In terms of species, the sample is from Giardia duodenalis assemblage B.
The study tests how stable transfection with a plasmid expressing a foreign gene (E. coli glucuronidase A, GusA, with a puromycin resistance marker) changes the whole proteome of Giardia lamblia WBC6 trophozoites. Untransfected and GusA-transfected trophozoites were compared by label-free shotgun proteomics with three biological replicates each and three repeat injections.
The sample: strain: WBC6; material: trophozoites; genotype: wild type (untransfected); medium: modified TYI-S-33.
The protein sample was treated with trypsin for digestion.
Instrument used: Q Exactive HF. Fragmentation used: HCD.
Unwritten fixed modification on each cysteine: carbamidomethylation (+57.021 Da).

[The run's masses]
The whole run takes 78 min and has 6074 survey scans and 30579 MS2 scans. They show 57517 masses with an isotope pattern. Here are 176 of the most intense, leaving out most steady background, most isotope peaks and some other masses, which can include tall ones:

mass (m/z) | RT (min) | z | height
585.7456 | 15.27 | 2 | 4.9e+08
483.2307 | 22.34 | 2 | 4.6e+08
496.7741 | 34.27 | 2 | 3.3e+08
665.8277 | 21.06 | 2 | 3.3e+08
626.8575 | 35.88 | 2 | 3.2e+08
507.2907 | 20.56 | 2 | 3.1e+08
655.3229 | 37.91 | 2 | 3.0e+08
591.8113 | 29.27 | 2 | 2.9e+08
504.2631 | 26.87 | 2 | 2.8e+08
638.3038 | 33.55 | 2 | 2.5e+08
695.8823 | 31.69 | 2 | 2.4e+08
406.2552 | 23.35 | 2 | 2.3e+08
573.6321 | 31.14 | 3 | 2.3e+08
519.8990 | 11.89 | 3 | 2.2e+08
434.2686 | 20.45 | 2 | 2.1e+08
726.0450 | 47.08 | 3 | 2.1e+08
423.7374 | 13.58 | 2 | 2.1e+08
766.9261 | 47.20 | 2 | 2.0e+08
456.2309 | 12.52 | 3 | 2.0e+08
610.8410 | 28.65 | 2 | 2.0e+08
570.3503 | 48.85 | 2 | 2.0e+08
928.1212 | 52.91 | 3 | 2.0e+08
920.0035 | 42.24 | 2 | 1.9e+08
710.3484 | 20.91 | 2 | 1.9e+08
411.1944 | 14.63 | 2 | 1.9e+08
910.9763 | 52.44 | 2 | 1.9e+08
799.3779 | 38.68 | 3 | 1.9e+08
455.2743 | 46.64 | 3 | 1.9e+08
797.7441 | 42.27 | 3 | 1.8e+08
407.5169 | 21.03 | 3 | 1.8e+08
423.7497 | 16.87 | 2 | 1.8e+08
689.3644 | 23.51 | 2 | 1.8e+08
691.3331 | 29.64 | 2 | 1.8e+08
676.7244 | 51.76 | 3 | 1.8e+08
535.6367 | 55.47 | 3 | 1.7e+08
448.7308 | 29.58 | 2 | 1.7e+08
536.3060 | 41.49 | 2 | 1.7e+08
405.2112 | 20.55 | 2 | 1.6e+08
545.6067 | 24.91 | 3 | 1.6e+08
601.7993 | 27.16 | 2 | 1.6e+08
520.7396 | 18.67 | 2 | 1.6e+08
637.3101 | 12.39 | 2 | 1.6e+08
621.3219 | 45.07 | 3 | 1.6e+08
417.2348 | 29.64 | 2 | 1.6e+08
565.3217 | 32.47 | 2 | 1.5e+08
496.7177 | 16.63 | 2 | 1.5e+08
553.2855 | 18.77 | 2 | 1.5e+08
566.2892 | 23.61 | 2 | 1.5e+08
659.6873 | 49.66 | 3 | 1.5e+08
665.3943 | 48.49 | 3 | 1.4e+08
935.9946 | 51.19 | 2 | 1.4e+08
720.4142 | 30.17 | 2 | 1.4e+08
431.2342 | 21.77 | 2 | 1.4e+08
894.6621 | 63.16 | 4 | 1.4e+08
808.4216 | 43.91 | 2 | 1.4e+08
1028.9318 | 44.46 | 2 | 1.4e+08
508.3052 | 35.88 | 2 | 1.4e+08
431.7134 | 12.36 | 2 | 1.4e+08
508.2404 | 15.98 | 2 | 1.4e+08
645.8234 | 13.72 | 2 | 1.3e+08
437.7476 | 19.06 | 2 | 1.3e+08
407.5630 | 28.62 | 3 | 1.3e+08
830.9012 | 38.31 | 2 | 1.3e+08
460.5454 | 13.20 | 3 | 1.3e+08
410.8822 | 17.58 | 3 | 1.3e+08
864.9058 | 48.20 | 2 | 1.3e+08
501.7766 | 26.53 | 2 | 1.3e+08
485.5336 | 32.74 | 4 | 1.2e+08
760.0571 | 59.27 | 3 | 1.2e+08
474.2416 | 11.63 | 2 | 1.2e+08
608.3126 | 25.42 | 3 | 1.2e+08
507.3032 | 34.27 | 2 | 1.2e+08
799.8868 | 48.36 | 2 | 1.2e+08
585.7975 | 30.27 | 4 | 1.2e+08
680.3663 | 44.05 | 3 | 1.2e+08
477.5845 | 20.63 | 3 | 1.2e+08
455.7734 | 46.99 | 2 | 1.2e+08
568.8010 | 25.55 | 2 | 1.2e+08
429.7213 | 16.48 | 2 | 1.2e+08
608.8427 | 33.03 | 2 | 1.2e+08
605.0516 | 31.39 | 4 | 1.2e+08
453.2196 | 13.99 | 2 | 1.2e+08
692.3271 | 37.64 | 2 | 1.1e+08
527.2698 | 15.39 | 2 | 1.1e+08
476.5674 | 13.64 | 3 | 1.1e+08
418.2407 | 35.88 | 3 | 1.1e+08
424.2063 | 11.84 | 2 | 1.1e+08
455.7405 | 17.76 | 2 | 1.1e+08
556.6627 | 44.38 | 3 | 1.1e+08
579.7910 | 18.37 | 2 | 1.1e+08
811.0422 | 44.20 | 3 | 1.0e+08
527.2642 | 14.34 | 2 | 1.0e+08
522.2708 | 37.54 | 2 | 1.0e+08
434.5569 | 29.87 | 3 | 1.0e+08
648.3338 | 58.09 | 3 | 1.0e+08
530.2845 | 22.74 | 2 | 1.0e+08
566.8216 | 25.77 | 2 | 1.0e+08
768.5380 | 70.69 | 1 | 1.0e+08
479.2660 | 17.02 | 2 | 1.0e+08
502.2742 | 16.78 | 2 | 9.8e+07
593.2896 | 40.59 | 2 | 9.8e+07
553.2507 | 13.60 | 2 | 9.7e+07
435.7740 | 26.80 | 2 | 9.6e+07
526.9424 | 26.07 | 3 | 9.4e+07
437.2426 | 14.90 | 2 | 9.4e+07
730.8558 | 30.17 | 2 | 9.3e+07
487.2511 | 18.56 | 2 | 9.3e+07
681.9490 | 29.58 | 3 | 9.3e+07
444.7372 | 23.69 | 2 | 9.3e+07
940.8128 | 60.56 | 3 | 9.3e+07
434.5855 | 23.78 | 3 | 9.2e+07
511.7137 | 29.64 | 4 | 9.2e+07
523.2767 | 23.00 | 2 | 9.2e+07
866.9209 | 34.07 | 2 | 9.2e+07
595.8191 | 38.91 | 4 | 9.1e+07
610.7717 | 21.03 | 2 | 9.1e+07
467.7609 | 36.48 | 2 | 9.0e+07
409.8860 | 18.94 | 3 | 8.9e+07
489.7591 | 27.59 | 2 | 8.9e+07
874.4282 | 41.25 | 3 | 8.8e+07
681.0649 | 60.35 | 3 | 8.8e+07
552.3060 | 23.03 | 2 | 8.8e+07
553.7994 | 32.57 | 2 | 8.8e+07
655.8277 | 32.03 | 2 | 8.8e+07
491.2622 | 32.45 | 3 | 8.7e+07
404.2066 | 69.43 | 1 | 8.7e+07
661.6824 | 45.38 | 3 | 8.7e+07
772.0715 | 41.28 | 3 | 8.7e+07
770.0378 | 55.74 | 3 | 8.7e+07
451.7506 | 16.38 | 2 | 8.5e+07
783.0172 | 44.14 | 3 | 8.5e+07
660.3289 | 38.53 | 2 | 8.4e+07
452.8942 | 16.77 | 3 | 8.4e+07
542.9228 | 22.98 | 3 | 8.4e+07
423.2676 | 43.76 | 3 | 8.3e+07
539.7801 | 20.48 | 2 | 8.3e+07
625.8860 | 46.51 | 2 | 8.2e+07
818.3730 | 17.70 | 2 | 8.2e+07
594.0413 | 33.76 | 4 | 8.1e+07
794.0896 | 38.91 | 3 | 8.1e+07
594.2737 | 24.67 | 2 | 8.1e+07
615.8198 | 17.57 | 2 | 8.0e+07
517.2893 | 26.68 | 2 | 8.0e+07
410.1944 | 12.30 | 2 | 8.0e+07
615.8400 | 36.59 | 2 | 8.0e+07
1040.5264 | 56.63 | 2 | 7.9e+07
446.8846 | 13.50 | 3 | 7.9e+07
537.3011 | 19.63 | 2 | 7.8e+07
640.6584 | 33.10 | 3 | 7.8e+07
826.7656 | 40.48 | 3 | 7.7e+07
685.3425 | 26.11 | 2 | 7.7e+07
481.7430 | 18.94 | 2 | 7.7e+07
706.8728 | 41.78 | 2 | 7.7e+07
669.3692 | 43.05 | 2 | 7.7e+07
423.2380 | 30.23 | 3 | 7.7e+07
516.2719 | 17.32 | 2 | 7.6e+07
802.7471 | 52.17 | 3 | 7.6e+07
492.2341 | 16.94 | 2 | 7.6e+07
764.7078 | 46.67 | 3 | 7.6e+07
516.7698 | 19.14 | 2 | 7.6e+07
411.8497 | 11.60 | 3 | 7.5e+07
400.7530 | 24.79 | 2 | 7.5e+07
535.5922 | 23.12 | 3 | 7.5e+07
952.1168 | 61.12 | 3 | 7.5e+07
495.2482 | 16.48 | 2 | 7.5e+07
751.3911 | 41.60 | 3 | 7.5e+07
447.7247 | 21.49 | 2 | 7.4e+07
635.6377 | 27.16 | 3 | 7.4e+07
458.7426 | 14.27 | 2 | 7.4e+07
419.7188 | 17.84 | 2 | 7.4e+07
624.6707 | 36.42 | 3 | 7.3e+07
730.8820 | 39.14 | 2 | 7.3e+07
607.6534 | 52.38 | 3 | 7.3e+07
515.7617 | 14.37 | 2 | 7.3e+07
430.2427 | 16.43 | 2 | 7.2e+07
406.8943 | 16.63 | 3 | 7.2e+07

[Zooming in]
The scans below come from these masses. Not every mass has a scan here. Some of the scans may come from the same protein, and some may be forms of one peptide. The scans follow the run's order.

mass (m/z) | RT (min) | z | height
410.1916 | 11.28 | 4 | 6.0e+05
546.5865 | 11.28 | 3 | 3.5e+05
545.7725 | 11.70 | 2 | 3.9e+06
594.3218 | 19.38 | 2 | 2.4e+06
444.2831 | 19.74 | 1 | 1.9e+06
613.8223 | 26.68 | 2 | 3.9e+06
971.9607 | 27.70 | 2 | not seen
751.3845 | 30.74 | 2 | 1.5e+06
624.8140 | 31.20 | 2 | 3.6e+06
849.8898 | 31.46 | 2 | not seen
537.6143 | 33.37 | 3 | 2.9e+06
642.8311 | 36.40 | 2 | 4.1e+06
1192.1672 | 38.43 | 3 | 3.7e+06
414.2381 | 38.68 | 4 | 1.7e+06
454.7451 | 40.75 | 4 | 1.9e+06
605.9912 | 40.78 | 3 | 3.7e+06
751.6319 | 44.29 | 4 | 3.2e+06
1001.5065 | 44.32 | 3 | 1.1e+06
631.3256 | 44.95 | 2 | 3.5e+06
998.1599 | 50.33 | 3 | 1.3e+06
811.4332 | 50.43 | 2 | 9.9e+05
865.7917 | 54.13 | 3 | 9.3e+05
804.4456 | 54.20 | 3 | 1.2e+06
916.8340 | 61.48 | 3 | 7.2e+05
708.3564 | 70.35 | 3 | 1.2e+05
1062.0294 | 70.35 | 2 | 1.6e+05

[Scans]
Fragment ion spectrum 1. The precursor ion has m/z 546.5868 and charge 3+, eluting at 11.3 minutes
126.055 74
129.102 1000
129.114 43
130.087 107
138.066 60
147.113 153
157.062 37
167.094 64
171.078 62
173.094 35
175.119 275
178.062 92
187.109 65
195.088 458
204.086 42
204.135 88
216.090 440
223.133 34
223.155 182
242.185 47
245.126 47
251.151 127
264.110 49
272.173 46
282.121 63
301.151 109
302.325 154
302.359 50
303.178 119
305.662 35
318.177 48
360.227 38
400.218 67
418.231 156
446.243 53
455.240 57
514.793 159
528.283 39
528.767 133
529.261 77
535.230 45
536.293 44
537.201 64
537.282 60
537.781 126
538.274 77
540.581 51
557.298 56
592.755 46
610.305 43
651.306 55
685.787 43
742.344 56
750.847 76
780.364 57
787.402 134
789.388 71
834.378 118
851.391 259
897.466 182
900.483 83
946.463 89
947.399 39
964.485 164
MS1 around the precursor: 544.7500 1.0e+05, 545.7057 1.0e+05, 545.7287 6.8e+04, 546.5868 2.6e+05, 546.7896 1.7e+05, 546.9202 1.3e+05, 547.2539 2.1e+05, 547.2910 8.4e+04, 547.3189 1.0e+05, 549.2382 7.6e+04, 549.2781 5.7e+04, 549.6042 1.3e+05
Best candidate: HLDECREKDHNGK
Conf.: very likely
Peak annotations:
129.102: y1-H2O
129.114: imm R
130.087: y1-NH3
147.113: y1
187.109: y2-NH3
204.135: y2
223.155: a2
251.151: b2
301.151: y3-NH3
318.177: y3
455.240: y4
540.581: p-H2O(3+)
685.787: y11-NH3(2+)
742.344: y12-NH3(2+)
750.847: y12(2+)

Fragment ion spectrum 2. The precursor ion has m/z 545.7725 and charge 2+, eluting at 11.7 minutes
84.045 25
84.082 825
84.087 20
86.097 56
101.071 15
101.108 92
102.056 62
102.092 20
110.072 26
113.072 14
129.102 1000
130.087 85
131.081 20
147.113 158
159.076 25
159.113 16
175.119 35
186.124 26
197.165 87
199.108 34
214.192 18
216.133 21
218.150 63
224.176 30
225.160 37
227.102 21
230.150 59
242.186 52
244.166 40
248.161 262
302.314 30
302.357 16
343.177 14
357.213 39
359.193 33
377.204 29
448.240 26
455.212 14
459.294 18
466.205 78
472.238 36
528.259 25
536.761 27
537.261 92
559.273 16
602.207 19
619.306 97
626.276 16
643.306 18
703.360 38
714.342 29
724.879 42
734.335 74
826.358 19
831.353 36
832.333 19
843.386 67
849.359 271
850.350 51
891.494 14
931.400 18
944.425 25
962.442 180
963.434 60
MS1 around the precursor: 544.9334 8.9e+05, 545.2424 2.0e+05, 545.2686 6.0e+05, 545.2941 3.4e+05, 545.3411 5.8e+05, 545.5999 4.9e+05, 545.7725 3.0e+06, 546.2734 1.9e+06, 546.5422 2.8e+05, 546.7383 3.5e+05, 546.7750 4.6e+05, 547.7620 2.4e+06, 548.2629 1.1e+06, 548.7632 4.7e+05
Best candidate: KLDDGNAETK
Conf.: near certain
Peak annotations:
84.045: imm E-H2O
84.082: imm K-NH3
86.097: imm L/I
101.108: a1
102.056: imm E
129.102: y1-H2O
130.087: y1-NH3
147.113: y1
214.192: a2
224.176: b2-H2O
225.160: b2-NH3
230.150: y2-H2O
242.186: b2
248.161: y2
357.213: b3
359.193: y3-H2O
377.204: y3
448.240: y4
455.212: b4-NH3
472.238: b4
536.761: p-H2O(2+)
537.261: p-NH3(2+)
619.306: y6
626.276: b6-NH3
643.306: b6
714.342: b7
734.335: y7
826.358: b8-NH3
831.353: y8-H2O
832.333: y8-NH3
843.386: b8
849.359: y8
944.425: b9
962.442: y9

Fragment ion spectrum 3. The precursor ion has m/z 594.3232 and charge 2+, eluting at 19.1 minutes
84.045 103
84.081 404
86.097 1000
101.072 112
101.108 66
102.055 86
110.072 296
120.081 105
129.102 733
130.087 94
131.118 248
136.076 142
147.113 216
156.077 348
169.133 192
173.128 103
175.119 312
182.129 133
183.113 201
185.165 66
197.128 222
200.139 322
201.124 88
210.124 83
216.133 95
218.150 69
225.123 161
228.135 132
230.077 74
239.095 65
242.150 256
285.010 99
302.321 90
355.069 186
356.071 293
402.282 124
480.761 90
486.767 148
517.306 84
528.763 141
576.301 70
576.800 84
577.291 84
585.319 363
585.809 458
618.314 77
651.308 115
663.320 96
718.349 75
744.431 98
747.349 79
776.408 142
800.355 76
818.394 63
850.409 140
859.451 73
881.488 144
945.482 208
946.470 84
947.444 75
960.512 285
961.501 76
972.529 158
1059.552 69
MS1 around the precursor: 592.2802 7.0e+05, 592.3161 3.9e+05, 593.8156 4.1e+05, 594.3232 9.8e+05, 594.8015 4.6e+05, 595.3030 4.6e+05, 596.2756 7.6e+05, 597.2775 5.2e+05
Best candidate: QVTDNLDKVR
Conf.: near certain
Peak annotations:
84.045: imm Q-NH3
84.081: imm K-NH3
86.097: imm L/I
101.072: a1
101.108: imm K
175.119: y1
200.139: a2
210.124: b2-H2O
228.135: b2
402.282: y3
480.761: y8(2+)
517.306: y4
585.319: p-H2O(2+)
585.809: p-NH3(2+)
744.431: y6
859.451: y7
960.512: y8

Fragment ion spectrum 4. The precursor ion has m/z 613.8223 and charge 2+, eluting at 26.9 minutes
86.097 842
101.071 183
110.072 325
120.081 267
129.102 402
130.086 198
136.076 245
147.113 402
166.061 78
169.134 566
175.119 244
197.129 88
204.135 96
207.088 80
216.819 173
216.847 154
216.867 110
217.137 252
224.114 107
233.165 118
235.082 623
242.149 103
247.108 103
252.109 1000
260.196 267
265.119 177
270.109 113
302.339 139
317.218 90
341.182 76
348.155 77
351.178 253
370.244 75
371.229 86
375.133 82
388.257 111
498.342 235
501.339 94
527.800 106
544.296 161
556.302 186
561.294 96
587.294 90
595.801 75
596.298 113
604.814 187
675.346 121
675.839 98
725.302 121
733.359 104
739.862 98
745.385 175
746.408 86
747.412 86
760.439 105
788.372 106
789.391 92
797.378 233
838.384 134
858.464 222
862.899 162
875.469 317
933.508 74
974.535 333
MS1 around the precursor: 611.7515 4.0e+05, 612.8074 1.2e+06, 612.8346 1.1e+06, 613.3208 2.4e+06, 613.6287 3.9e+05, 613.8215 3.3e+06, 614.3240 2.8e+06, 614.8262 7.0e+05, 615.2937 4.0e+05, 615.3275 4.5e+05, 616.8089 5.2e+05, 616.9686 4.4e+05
Best candidate: DGPVLNNAELGK
Conf.: near certain
Peak annotations:
86.097: imm L/I
129.102: y1-H2O
130.086: y1-NH3
147.113: y1
204.135: y2
270.109: b3
317.218: y3
527.800: y10(2+)
556.302: y11(2+)
596.298: b6
604.814: p-H2O(2+)
745.385: y7
858.464: y8
Further peaks fit a co-eluting peptide: NHVDCVLQLK (2+, m/z 613.32): b2 252.109, y2 260.196, b3 351.178, y3 388.257, y4 501.339, b6 725.302, y6 760.439, b7 838.384, y7 875.469, y8 974.535

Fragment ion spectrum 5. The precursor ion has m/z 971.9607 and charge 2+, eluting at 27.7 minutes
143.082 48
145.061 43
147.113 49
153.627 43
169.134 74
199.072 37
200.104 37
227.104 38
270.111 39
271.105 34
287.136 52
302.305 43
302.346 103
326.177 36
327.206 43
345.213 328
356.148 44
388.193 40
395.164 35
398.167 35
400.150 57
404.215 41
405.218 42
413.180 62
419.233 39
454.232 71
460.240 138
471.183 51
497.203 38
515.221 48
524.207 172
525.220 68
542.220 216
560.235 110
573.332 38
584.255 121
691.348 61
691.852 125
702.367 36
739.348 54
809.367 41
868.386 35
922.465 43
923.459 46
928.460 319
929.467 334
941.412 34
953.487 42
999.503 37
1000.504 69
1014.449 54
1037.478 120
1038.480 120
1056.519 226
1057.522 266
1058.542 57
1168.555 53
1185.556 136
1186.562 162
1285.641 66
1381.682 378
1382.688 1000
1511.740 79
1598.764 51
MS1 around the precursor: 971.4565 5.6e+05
Best candidate: AAGSGSEPVEGAPEEIDPTK with an M+2 precursor
Conf.: near certain
Peak annotations:
143.082: b2
147.113: y1
200.104: b3
287.136: b4
327.206: y3-H2O
345.213: y3
356.148: internal PEE
413.180: b6-H2O
454.232: internal PVEGA
460.240: y4
542.220: b7-H2O
560.235: b7
573.332: y5
584.255: internal PEEID
691.348: y13(2+)
691.852: y13(2+)+i
702.367: y6
928.460: y8
929.467: y8+i
999.503: y9
1000.504: y9+i
1056.519: y10
1057.522: y10+i
1168.555: y11-NH3
1185.556: y11
1186.562: y11+i
1381.682: y13
1382.688: y13+i

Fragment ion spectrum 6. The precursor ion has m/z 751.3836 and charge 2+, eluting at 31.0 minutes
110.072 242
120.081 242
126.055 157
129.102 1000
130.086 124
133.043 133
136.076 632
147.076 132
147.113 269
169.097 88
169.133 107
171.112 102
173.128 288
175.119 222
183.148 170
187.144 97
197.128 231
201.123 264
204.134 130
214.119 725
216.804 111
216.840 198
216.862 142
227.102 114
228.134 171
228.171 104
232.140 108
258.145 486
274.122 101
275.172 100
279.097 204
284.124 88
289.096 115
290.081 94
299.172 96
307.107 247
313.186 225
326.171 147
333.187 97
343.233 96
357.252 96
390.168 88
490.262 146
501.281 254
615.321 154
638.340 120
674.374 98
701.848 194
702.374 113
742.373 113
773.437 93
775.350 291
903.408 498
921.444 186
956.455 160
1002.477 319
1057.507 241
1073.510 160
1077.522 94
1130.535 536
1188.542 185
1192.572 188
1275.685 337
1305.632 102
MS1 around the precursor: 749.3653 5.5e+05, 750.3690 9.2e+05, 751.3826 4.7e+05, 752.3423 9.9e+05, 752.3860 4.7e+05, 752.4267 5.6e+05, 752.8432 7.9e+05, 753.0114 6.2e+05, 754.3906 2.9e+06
Best candidate: VPIDGVCTAVGSAAGK
Conf.: very likely
Peak annotations:
129.102: y1-H2O
130.086: y1-NH3
133.043: imm C(cam)
147.113: y1
169.133: a2
197.128: b2
204.134: y2
258.145: y3-NH3
275.172: y3
490.262: y6
701.848: y15(2+)
742.373: p-H2O(2+)
921.444: y10
1077.522: y12
1192.572: y13
1305.632: y14
Further peaks fit a co-eluting peptide: SLGLGAVQCNPATGR (2+, m/z 750.88): y1 175.119, b2 201.123, y2 232.140, y3 333.187, y5 501.281, y6 615.321, y7 775.350, y8 903.408, y9 1002.477, y10 1073.510, y11 1130.535

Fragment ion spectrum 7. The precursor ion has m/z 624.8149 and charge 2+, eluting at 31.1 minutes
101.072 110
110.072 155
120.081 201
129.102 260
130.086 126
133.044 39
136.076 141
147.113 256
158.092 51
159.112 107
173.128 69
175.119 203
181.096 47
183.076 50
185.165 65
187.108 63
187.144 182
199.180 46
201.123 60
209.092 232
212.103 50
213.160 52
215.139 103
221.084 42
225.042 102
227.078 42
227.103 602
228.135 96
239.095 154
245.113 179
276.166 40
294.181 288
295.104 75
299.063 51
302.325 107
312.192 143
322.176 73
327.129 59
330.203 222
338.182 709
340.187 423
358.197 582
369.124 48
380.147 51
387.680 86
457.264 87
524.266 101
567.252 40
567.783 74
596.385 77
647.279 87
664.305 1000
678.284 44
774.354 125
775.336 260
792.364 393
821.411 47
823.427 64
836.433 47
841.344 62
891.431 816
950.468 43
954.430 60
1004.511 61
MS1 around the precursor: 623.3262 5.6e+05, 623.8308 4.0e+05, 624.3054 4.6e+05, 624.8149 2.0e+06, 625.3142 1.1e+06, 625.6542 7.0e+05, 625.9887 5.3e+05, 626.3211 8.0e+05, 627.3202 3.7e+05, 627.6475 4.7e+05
Best candidate: [Acetyl]-TTIVQPNDYR
Conf.: near certain
Peak annotations:
101.072: imm Q
136.076: imm Y
158.092: y1-NH3
175.119: y1
185.165: internal IV-CO
187.144: internal TI-CO
212.103: internal PN
213.160: internal IV
215.139: internal TI
227.103: b2-H2O
228.135: internal VQ
245.113: b2
327.129: internal PND
330.203: a3
338.182: y2
340.187: b3-H2O
358.197: b3
387.680: y6-H2O(2+)
457.264: b4
567.252: y4
647.279: y5-NH3
664.305: y5
774.354: y6-H2O
775.336: y6-NH3
792.364: y6
891.431: y7
1004.511: y8

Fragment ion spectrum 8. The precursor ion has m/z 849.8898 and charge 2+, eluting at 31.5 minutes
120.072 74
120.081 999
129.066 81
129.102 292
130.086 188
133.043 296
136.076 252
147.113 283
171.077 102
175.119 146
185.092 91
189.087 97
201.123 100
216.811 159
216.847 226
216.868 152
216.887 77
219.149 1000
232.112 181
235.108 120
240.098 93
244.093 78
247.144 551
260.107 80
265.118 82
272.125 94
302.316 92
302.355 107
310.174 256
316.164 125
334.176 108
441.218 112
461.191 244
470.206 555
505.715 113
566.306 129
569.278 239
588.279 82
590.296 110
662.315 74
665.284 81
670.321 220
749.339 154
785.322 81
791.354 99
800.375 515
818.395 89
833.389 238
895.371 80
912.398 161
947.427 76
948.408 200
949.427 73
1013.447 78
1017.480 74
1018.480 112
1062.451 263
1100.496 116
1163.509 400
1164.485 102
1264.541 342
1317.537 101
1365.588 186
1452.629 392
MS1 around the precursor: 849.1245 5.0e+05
Best candidate: VFSTTTNDYTVCYK
Conf.: near certain
Peak annotations:
120.081: imm F
129.102: y1-H2O
130.086: y1-NH3
133.043: imm C(cam)
136.076: imm Y
147.113: y1
171.077: internal ST-H2O
189.087: internal ST
201.123: internal TV
219.149: a2
232.112: internal VC-CO
235.108: internal FS
247.144: b2
260.107: internal VC
265.118: internal YT
310.174: y2
316.164: b3-H2O
334.176: b3
470.206: y3
569.278: y4
670.321: y5
791.354: y13-H2O(2+)
833.389: y6
948.408: y7
1062.451: y8
1163.509: y9
1264.541: y10
1365.588: y11
1452.629: y12

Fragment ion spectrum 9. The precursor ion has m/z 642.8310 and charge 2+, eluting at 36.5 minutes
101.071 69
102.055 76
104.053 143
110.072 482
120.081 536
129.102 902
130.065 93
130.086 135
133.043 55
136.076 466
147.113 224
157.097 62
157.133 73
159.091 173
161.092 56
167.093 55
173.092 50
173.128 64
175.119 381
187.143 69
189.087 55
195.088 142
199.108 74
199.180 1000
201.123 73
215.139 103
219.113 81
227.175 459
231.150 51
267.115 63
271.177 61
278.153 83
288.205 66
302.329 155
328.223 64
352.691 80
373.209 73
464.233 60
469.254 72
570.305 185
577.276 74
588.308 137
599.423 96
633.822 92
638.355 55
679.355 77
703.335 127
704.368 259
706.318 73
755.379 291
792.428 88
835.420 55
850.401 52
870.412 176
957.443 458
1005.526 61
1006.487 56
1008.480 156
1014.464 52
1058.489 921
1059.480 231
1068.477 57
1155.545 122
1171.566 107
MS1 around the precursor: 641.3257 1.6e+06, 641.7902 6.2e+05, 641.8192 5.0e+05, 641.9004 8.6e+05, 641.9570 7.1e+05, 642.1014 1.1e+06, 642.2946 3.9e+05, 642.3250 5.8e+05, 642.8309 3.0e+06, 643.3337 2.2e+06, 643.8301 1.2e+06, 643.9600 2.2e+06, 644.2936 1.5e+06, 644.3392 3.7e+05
Best candidate: ILTSDNATFFR
Conf.: near certain
Peak annotations:
120.081: imm F
161.092: internal TS-CO
173.092: internal AT
175.119: y1
187.143: internal LT-CO
189.087: internal TS
199.180: a2
215.139: internal LT
227.175: b2
328.223: b3
469.254: y3
570.305: y4
633.822: p-H2O(2+)
755.379: y6
870.412: y7
957.443: y8
1058.489: y9
1171.566: y10

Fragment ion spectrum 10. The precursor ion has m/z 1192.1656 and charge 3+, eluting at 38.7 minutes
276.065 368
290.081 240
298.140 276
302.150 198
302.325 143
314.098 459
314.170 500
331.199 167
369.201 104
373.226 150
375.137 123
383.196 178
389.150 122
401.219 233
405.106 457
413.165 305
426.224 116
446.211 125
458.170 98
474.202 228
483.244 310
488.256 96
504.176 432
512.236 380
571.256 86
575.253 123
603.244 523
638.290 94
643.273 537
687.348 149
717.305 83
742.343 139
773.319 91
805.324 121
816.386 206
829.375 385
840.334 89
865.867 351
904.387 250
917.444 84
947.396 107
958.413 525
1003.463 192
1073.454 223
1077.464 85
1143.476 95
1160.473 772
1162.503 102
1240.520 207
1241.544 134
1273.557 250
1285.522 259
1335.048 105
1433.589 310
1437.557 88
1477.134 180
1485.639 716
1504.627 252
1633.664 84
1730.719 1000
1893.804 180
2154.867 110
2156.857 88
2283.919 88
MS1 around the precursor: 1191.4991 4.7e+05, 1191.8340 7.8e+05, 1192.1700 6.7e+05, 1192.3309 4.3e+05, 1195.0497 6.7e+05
Best candidate: VVDCEPGFVSAQETCYPEACISDESVCGGHGR with an M+2 precursor
Conf.: near certain
Peak annotations:
276.065: internal DC
290.081: internal CE
298.140: internal PEA
302.150: internal PGF
314.170: b3
369.201: y3
375.137: internal VDC
401.219: internal PGFV
405.106: internal DCE
426.224: y4
446.211: a4
458.170: internal PEAC
474.202: b4
483.244: y5
504.176: internal VDCE
571.256: internal PEACI
575.253: a5
603.244: b5
643.273: y6
717.305: y13(2+)
742.343: y7
829.375: y8
865.867: y16(2+)
904.387: b8
947.396: y17(2+)
958.413: y9
1003.463: b9
1073.454: y10
1160.473: y11
1273.557: y12
1285.522: y23(2+)
1335.048: y24(2+)
1433.589: y13
1477.134: y27-NH3(2+)
1485.639: y27(2+)
1504.627: y14
1633.664: y15
1730.719: y16
1893.804: y17
2154.867: y19
2283.919: y20

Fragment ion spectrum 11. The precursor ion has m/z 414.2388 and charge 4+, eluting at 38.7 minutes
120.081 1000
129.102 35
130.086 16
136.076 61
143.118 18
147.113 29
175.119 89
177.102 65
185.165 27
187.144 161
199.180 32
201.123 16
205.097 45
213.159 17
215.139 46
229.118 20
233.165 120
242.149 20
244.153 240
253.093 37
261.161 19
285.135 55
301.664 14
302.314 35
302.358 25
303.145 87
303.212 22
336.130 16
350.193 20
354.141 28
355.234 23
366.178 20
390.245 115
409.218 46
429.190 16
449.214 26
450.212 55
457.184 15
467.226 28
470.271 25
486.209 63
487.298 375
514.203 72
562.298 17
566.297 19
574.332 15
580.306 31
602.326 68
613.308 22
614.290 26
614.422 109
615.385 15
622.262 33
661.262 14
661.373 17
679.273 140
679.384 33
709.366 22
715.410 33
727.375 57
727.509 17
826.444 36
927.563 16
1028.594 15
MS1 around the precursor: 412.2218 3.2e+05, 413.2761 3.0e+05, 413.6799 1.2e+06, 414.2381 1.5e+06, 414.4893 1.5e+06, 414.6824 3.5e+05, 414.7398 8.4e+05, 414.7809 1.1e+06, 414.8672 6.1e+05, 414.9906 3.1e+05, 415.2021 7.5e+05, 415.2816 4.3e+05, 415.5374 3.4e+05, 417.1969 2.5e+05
Best candidate: IFLDHTLVLDPSKR
Conf.: near certain
Peak annotations:
120.081: imm F
175.119: y1
185.165: internal LV-CO
187.144: internal TL-CO
201.123: internal LD-CO
213.159: internal LV
215.139: internal TL
229.118: internal LD
233.165: a2
244.153: y4(2+)
253.093: internal DH
261.161: b2
301.664: y5(2+)
303.212: y2
336.130: internal DHT-H2O
354.141: internal DHT
366.178: internal LDH
390.245: y3
467.226: internal LDHT
470.271: b8(2+)
487.298: y4
574.332: y10-H2O(2+)
602.326: y5
709.366: b6-H2O
715.410: y6
727.375: b6
927.563: y8

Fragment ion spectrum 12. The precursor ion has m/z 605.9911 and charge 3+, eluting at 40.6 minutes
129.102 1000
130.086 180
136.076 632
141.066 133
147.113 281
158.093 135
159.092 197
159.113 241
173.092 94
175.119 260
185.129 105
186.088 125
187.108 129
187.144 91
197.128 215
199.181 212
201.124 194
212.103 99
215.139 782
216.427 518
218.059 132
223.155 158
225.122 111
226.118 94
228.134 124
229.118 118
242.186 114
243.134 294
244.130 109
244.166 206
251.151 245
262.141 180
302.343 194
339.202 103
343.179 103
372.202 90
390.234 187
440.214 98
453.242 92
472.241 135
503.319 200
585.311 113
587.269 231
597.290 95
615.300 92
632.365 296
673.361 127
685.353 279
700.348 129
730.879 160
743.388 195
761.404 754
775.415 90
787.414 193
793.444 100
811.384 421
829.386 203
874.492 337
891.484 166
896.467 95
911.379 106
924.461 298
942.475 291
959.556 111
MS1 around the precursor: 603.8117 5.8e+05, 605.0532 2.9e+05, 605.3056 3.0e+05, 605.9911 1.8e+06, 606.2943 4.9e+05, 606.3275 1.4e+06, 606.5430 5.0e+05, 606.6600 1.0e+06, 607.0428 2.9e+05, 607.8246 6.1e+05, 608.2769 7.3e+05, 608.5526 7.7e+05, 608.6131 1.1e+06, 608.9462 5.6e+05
Best candidate: ELLDKDDIIEELKDK
Conf.: near certain
Peak annotations:
129.102: y1-H2O
130.086: y1-NH3
147.113: y1
187.108: y3-NH3(2+)
201.124: internal LD-CO
215.139: a2
225.122: b2-H2O
229.118: internal LD
242.186: internal LK
243.134: b2
244.130: y2-H2O
262.141: y2
372.202: y6-H2O(2+)
390.234: y3
453.242: b4-H2O
472.241: internal LDKD
503.319: y4
632.365: y5
673.361: y11(2+)
730.879: y12(2+)
743.388: y6-H2O
761.404: y6
787.414: y13(2+)
811.384: b7-H2O
829.386: b7
874.492: y7
924.461: b8-H2O
942.475: b8

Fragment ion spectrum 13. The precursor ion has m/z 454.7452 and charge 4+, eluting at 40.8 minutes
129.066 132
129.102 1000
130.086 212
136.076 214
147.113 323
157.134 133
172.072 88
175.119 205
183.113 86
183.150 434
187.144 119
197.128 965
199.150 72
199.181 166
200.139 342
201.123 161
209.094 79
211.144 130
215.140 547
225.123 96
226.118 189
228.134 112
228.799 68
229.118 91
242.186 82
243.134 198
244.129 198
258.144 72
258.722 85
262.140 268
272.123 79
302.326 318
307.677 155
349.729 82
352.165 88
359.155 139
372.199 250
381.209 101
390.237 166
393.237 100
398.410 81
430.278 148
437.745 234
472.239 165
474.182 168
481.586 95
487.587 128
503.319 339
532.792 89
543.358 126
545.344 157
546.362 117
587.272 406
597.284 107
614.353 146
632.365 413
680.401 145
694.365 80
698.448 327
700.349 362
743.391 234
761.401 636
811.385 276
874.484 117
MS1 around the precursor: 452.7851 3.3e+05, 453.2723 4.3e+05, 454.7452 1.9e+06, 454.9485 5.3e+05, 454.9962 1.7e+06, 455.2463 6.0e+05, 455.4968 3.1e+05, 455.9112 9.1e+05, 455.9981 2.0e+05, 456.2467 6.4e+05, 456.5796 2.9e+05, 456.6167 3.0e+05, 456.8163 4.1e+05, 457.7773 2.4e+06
Same neutral mass as scan 12, at another charge and at about the same time. Shared peaks include scan 12's b2, y1, y2, y3, y4, y5, y6 and y7.
Best candidate: ELLDKDDIIEELKDK
Conf.: near certain
Peak annotations:
129.102: y1-H2O
130.086: y1-NH3
147.113: y1
215.140: a2
225.123: b2-H2O
243.134: b2
244.129: y2-H2O
262.140: y2
307.677: y5-H2O(2+)
359.155: internal DKD
372.199: y6-H2O(2+)
381.209: y6(2+)
390.237: y3
437.745: y7(2+)
472.239: internal LDKD
474.182: internal DKDD
487.587: y12(3+)
503.319: y4
614.353: y5-H2O
632.365: y5
743.391: y6-H2O
761.401: y6
811.385: b7-H2O
874.484: y7

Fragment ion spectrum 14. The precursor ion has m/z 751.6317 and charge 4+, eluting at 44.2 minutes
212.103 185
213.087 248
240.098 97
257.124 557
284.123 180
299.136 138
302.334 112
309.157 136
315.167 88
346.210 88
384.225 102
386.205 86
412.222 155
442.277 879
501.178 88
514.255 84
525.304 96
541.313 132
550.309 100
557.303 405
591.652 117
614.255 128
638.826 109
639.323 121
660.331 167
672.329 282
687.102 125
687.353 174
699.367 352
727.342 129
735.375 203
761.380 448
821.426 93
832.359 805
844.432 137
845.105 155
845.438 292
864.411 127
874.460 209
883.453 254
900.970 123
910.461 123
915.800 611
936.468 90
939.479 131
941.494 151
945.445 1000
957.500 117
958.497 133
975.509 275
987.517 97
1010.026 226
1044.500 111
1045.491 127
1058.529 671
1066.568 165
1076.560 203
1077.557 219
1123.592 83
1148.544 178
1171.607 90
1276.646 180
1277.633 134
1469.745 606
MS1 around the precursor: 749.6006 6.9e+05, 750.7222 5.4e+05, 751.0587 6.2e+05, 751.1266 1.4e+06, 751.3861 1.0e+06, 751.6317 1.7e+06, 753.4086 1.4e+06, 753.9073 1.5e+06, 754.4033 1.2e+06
Best candidate: ANAPDAGCIIHGNLKPSNILLCDDGPLR with an M+2 precursor
Conf.: near certain
Peak annotations:
213.087: internal PD
240.098: b3-NH3
257.124: b3
284.123: internal APD
299.136: internal PSN
315.167: internal SNI
412.222: internal PSNI
442.277: y4
501.178: internal PDAGC
525.304: internal PSNIL
557.303: y5
672.329: y6
687.102: y25(4+)
687.353: y25(4+)+i
735.375: y13(2+)
821.426: y22(3+)
832.359: y7
845.105: y23(3+)
845.438: y23(3+)+i
883.453: y24(3+)
915.800: y25(3+)
939.479: y26(3+)
941.494: y17(2+)
945.445: y8
1010.026: y18(2+)
1058.529: y9
1066.568: y19(2+)
1076.560: b21-H2O(2+)
1171.607: y10
1469.745: y13

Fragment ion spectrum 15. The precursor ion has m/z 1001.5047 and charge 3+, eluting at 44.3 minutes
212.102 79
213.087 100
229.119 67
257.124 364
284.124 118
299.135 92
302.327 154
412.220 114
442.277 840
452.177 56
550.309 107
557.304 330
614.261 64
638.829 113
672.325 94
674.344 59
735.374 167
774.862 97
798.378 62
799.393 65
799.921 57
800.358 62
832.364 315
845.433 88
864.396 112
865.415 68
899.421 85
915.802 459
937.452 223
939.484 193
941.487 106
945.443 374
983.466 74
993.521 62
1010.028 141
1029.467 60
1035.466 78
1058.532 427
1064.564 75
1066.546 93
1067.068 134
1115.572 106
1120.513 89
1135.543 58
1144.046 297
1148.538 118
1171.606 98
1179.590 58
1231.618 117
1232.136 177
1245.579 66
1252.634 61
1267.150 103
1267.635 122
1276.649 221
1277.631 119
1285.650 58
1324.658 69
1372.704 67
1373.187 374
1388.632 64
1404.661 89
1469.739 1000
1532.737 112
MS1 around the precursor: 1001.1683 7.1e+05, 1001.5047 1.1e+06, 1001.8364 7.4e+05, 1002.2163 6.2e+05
Best candidate: ANAPDAGCIIHGNLKPSNILLCDDGPLR with an M+1 precursor
Conf.: near certain
Peak annotations:
213.087: internal PD
257.124: b3
284.124: internal APD
299.135: internal PSN
412.220: internal PSNI
442.277: y4
452.177: b5-NH3
557.304: y5
614.261: internal PDAGCI
672.325: y6
735.374: y13(2+)
832.364: y7
941.487: y17(2+)
945.443: y8
983.466: b10
1010.028: y18(2+)
1058.532: y9
1120.513: b11
1171.606: y10
1231.618: y22(2+)
1267.150: y23(2+)
1267.635: y11-H2O
1285.650: y11
1324.658: y24(2+)
1372.704: y12
1373.187: y25(2+)
1404.661: b14
1469.739: y13
1532.737: b15

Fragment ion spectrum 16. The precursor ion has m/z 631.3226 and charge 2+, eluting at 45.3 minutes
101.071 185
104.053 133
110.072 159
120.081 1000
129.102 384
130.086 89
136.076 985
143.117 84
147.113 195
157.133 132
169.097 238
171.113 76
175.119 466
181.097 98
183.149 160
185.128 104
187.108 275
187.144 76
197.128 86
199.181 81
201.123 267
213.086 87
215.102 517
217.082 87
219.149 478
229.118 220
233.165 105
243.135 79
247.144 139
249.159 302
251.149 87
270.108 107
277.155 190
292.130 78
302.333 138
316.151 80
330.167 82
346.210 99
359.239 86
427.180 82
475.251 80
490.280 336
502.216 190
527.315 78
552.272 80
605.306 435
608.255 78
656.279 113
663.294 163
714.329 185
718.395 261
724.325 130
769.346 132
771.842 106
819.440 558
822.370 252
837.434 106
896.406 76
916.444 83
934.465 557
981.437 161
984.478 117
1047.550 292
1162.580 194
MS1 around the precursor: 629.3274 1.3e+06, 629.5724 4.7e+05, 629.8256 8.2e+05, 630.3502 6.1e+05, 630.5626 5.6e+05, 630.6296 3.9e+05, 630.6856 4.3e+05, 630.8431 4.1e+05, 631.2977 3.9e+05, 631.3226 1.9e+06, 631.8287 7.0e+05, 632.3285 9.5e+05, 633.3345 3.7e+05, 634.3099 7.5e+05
Best candidate: VDLDTLDMALR
Conf.: very likely
Peak annotations:
104.053: imm M
175.119: y1
187.108: a2
215.102: b2
330.167: internal LDT
359.239: y3
490.280: y4
605.306: y5
718.395: y6
819.440: y7
934.465: y8
1047.550: y9
1162.580: y10

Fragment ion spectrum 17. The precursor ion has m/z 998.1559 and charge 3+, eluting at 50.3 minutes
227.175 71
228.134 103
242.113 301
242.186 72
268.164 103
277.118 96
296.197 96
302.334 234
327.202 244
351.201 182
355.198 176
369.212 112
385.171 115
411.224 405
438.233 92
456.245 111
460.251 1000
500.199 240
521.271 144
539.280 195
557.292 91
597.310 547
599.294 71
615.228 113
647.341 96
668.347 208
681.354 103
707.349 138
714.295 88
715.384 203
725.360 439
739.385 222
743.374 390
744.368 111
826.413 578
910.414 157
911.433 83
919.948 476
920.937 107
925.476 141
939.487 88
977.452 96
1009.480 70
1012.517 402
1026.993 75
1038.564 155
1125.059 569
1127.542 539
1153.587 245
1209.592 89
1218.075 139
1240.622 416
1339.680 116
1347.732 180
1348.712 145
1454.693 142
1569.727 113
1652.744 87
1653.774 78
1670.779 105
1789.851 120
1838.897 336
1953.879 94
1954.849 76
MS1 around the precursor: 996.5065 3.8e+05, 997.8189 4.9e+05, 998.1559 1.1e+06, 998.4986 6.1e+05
Best candidate: SPGLTTWPVVDPATDDVIDSVSAAHPTSR with an M+1 precursor
Conf.: very likely
Peak annotations:
242.113: b3
268.164: internal PGL
296.197: internal PVV
327.202: a4
355.198: b4
369.212: internal PGLT
385.171: internal DPAT
411.224: internal PVVD
438.233: b5-H2O
456.245: b5
460.251: y4
500.199: internal PATDD
539.280: b6-H2O
557.292: b6
597.310: y5
668.347: y6
725.360: b7-H2O
739.385: y7
743.374: b7
826.413: y8
911.433: y18-NH3(2+)
919.948: y18(2+)
925.476: y9
939.487: b9
977.452: y19(2+)
1012.517: y10
1026.993: y20(2+)
1038.564: b10
1125.059: y22(2+)
1127.542: y11
1153.587: b11
1209.592: y23-NH3(2+)
1218.075: y23(2+)
1240.622: y12
1339.680: y13
1569.727: y15
1653.774: y16-NH3
1670.779: y16
1838.897: y18
1953.879: y19

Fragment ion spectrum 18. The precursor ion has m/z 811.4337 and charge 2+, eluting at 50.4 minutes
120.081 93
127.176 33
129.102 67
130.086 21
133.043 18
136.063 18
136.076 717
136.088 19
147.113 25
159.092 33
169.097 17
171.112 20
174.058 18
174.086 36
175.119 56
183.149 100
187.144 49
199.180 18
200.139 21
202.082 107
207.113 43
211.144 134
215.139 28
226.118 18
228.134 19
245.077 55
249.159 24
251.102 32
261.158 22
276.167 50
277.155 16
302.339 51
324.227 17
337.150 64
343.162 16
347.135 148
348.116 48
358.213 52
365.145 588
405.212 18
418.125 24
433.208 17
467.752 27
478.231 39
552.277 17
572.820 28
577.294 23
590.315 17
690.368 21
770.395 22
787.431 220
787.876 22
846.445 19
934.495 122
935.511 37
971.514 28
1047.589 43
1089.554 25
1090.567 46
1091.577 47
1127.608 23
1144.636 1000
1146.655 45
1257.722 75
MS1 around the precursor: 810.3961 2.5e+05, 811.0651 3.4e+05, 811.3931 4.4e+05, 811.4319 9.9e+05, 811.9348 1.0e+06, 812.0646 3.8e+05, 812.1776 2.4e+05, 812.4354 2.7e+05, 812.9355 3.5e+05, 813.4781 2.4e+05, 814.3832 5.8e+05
Best candidate: NSYLPIFPITAETR
Conf.: near certain
Peak annotations:
120.081: imm F
136.076: imm Y
174.086: a2
175.119: y1
183.149: internal LP-CO
187.144: internal IT-CO
202.082: b2
211.144: internal LP
215.139: internal IT
249.159: internal YL-CO
251.102: internal SY
261.158: internal IF
276.167: y2
277.155: internal YL
324.227: internal LPI
337.150: a3
347.135: b3-H2O
348.116: b3-NH3
358.213: internal PIF
365.145: b3
405.212: y3
467.752: y8(2+)
478.231: b4
572.820: y10(2+)
577.294: y5
787.431: y7
934.495: y8
1047.589: y9
1127.608: y10-NH3
1144.636: y10
1257.722: y11

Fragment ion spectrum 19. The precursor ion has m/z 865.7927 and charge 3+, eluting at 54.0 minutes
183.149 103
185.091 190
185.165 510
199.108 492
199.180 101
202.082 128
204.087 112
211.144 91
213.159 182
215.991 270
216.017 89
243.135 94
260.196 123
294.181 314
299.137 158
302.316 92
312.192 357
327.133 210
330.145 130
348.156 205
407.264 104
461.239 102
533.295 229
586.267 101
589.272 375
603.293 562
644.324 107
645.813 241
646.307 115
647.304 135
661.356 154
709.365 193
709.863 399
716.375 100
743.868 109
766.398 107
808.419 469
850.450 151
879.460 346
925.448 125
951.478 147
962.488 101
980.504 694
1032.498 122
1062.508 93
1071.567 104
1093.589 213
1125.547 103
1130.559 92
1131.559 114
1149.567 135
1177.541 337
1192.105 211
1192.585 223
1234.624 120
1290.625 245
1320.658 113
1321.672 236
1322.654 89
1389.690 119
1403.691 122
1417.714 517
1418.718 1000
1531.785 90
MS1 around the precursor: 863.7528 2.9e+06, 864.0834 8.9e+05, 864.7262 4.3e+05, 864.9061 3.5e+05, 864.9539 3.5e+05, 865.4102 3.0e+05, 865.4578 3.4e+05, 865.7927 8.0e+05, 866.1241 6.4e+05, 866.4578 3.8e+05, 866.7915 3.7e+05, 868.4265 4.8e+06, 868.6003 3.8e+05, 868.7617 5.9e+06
Best candidate: VIPSYLADKSEADLLTAFQSGELK
Conf.: very likely
Peak annotations:
185.165: a2
213.159: b2
260.196: y2
330.145: internal PSY-H2O
348.156: internal PSY
461.239: internal IPSY
533.295: y5
644.324: y6-NH3
647.304: internal PSYLAD
661.356: y6
808.419: y7
850.450: b16-NH3(2+)
879.460: y8
962.488: y9-H2O
980.504: y9
1093.589: y10
1192.105: y22(2+)
1389.690: b13

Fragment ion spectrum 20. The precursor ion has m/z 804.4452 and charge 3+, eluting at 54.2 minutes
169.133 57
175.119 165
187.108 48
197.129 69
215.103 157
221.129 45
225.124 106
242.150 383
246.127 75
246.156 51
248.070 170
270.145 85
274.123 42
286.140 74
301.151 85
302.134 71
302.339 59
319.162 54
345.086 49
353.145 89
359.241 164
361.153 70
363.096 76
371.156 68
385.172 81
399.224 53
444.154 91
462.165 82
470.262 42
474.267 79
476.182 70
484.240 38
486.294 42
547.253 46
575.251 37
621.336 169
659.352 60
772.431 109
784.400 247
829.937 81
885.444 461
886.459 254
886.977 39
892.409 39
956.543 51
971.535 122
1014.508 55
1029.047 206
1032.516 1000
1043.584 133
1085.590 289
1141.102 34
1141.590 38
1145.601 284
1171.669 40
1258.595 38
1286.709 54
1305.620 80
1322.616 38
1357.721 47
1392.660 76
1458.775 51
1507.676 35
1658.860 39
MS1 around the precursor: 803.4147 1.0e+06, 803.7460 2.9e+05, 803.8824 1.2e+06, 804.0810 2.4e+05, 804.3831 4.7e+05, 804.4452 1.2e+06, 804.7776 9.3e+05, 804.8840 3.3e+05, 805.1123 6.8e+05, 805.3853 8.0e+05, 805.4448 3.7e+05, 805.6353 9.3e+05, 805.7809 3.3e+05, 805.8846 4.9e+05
Best candidate: LQIDGLLAETADKSAIIQNLER
Conf.: near certain
Peak annotations:
175.119: y1
225.124: b2-NH3
242.150: b2
286.140: internal IDG
302.134: internal AET
399.224: internal IDGL
470.262: b4
659.352: y5
772.431: y6
829.937: y15(2+)
956.543: y8
971.535: y18(2+)
1029.047: y19(2+)
1043.584: y9
1085.590: y20(2+)
1141.102: y21-NH3(2+)
1171.669: y10
1286.709: y11
1458.775: y13
1658.860: y15

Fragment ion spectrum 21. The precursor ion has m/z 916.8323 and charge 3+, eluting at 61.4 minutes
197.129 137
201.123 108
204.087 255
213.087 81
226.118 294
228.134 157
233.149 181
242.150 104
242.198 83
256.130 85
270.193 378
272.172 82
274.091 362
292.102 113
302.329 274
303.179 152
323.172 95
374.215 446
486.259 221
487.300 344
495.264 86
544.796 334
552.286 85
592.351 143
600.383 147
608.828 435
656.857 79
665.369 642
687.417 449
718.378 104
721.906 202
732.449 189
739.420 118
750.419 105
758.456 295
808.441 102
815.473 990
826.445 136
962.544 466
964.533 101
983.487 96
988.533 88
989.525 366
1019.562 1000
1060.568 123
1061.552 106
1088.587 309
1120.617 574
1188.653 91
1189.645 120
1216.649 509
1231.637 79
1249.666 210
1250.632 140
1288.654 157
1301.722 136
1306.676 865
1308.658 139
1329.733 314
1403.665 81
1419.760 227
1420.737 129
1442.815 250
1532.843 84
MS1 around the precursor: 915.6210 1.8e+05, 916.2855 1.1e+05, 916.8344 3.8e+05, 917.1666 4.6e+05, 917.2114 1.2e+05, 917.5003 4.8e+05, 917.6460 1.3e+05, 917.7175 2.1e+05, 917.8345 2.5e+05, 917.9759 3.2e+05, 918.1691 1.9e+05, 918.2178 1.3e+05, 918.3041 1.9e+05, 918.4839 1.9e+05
Best candidate: RLPPQFSYVQLLGETGFGASILAQR
Conf.: near certain
Peak annotations:
201.123: internal SI
226.118: internal PQ
228.134: internal VQ
242.150: internal QL
242.198: a2
270.193: b2
303.179: y2
323.172: internal PPQ
374.215: y3
486.259: b8-H2O(2+)
487.300: y4
495.264: b8(2+)
544.796: b9(2+)
592.351: b5
600.383: y5
608.828: b10(2+)
656.857: b11-NH3(2+)
665.369: b11(2+)
687.417: y6
721.906: b12(2+)
739.420: b6
750.419: b13(2+)
758.456: y7
808.441: b7-H2O
815.473: y8
962.544: y9
989.525: b8
1019.562: y10
1088.587: b9
1120.617: y11
1188.653: a10
1216.649: b10
1231.637: y12-H2O
1249.666: y12
1288.654: y13-H2O
1306.676: y13
1329.733: b11
1419.760: y14
1442.815: b12
1532.843: y15

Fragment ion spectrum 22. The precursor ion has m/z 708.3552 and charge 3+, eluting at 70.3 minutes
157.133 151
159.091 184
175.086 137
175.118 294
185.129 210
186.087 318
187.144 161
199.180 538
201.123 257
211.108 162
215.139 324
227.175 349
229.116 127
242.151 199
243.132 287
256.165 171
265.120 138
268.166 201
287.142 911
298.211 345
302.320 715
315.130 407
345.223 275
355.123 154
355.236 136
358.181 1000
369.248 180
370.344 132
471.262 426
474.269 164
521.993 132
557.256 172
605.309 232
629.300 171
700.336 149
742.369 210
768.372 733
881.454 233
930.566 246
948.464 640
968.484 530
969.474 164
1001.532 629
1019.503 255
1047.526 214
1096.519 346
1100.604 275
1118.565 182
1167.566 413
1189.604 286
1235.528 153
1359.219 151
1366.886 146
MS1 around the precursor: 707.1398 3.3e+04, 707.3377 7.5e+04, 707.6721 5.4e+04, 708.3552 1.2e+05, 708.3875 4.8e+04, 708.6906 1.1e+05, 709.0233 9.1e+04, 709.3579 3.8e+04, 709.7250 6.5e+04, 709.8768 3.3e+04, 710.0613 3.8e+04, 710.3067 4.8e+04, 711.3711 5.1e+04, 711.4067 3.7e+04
Best candidate: [Acetyl]-MLALIEDQAQSLYMEGIR
Conf.: near certain
Peak annotations:
175.118: y1
287.142: b2
298.211: internal LAL
315.130: internal DQA
345.223: y3
358.181: b3
471.262: b4
474.269: y4
605.309: y5
768.372: y6
881.454: y7
968.484: y8
1167.566: y10

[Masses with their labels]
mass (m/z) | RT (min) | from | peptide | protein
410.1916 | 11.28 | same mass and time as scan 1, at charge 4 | HLDECREKDHNGK | -
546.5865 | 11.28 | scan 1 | HLDECREKDHNGK | -
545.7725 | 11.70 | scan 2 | KLDDGNAETK | -
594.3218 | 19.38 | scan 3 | QVTDNLDKVR | Kinase/ Serine/threonine protein kinase (A0A132NZM5)
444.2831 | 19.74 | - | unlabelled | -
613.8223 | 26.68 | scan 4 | DGPVLNNAELGK | -
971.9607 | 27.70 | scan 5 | AAGSGSEPVEGAPEEIDPTK with an M+2 precursor | -
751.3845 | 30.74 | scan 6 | VPIDGVCTAVGSAAGK | -
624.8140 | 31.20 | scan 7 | [Acetyl]-TTIVQPNDYR | -
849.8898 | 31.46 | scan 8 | VFSTTTNDYTVCYK | Kinase/ Serine/threonine protein kinase (A0A132NZM5)
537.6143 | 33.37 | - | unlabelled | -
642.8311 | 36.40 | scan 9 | ILTSDNATFFR | -
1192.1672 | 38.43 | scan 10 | VVDCEPGFVSAQETCYPEACISDESVCGGHGR with an M+2 precursor | -
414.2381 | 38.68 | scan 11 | IFLDHTLVLDPSKR | Kinase/ Serine/threonine protein kinase (A0A132NZM5)
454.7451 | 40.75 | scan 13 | ELLDKDDIIEELKDK | -
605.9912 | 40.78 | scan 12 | ELLDKDDIIEELKDK | -
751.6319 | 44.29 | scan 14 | ANAPDAGCIIHGNLKPSNILLCDDGPLR with an M+2 precursor | Kinase/ Serine/threonine protein kinase (A0A132NZM5)
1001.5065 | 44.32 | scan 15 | ANAPDAGCIIHGNLKPSNILLCDDGPLR with an M+1 precursor | Kinase/ Serine/threonine protein kinase (A0A132NZM5)
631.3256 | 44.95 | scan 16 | VDLDTLDMALR | -
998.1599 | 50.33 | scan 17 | SPGLTTWPVVDPATDDVIDSVSAAHPTSR with an M+1 precursor | -
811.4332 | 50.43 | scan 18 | NSYLPIFPITAETR | -
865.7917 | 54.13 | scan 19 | VIPSYLADKSEADLLTAFQSGELK | -
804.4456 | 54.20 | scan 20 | LQIDGLLAETADKSAIIQNLER | -
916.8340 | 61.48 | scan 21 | RLPPQFSYVQLLGETGFGASILAQR | Kinase/ Serine/threonine protein kinase (A0A132NZM5)
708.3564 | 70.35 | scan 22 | [Acetyl]-MLALIEDQAQSLYMEGIR | -
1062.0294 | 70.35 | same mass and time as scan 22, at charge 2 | [Acetyl]-MLALIEDQAQSLYMEGIR | -

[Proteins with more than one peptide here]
- Scans 3, 8, 11, 14, 15 and 21: 5 peptides of Kinase/ Serine/threonine protein kinase (QR46_0500, A0A132NZM5). These scans cover residues 34-58, 163-190, 204-217, 280-293 and 520-529 of its 713 residues.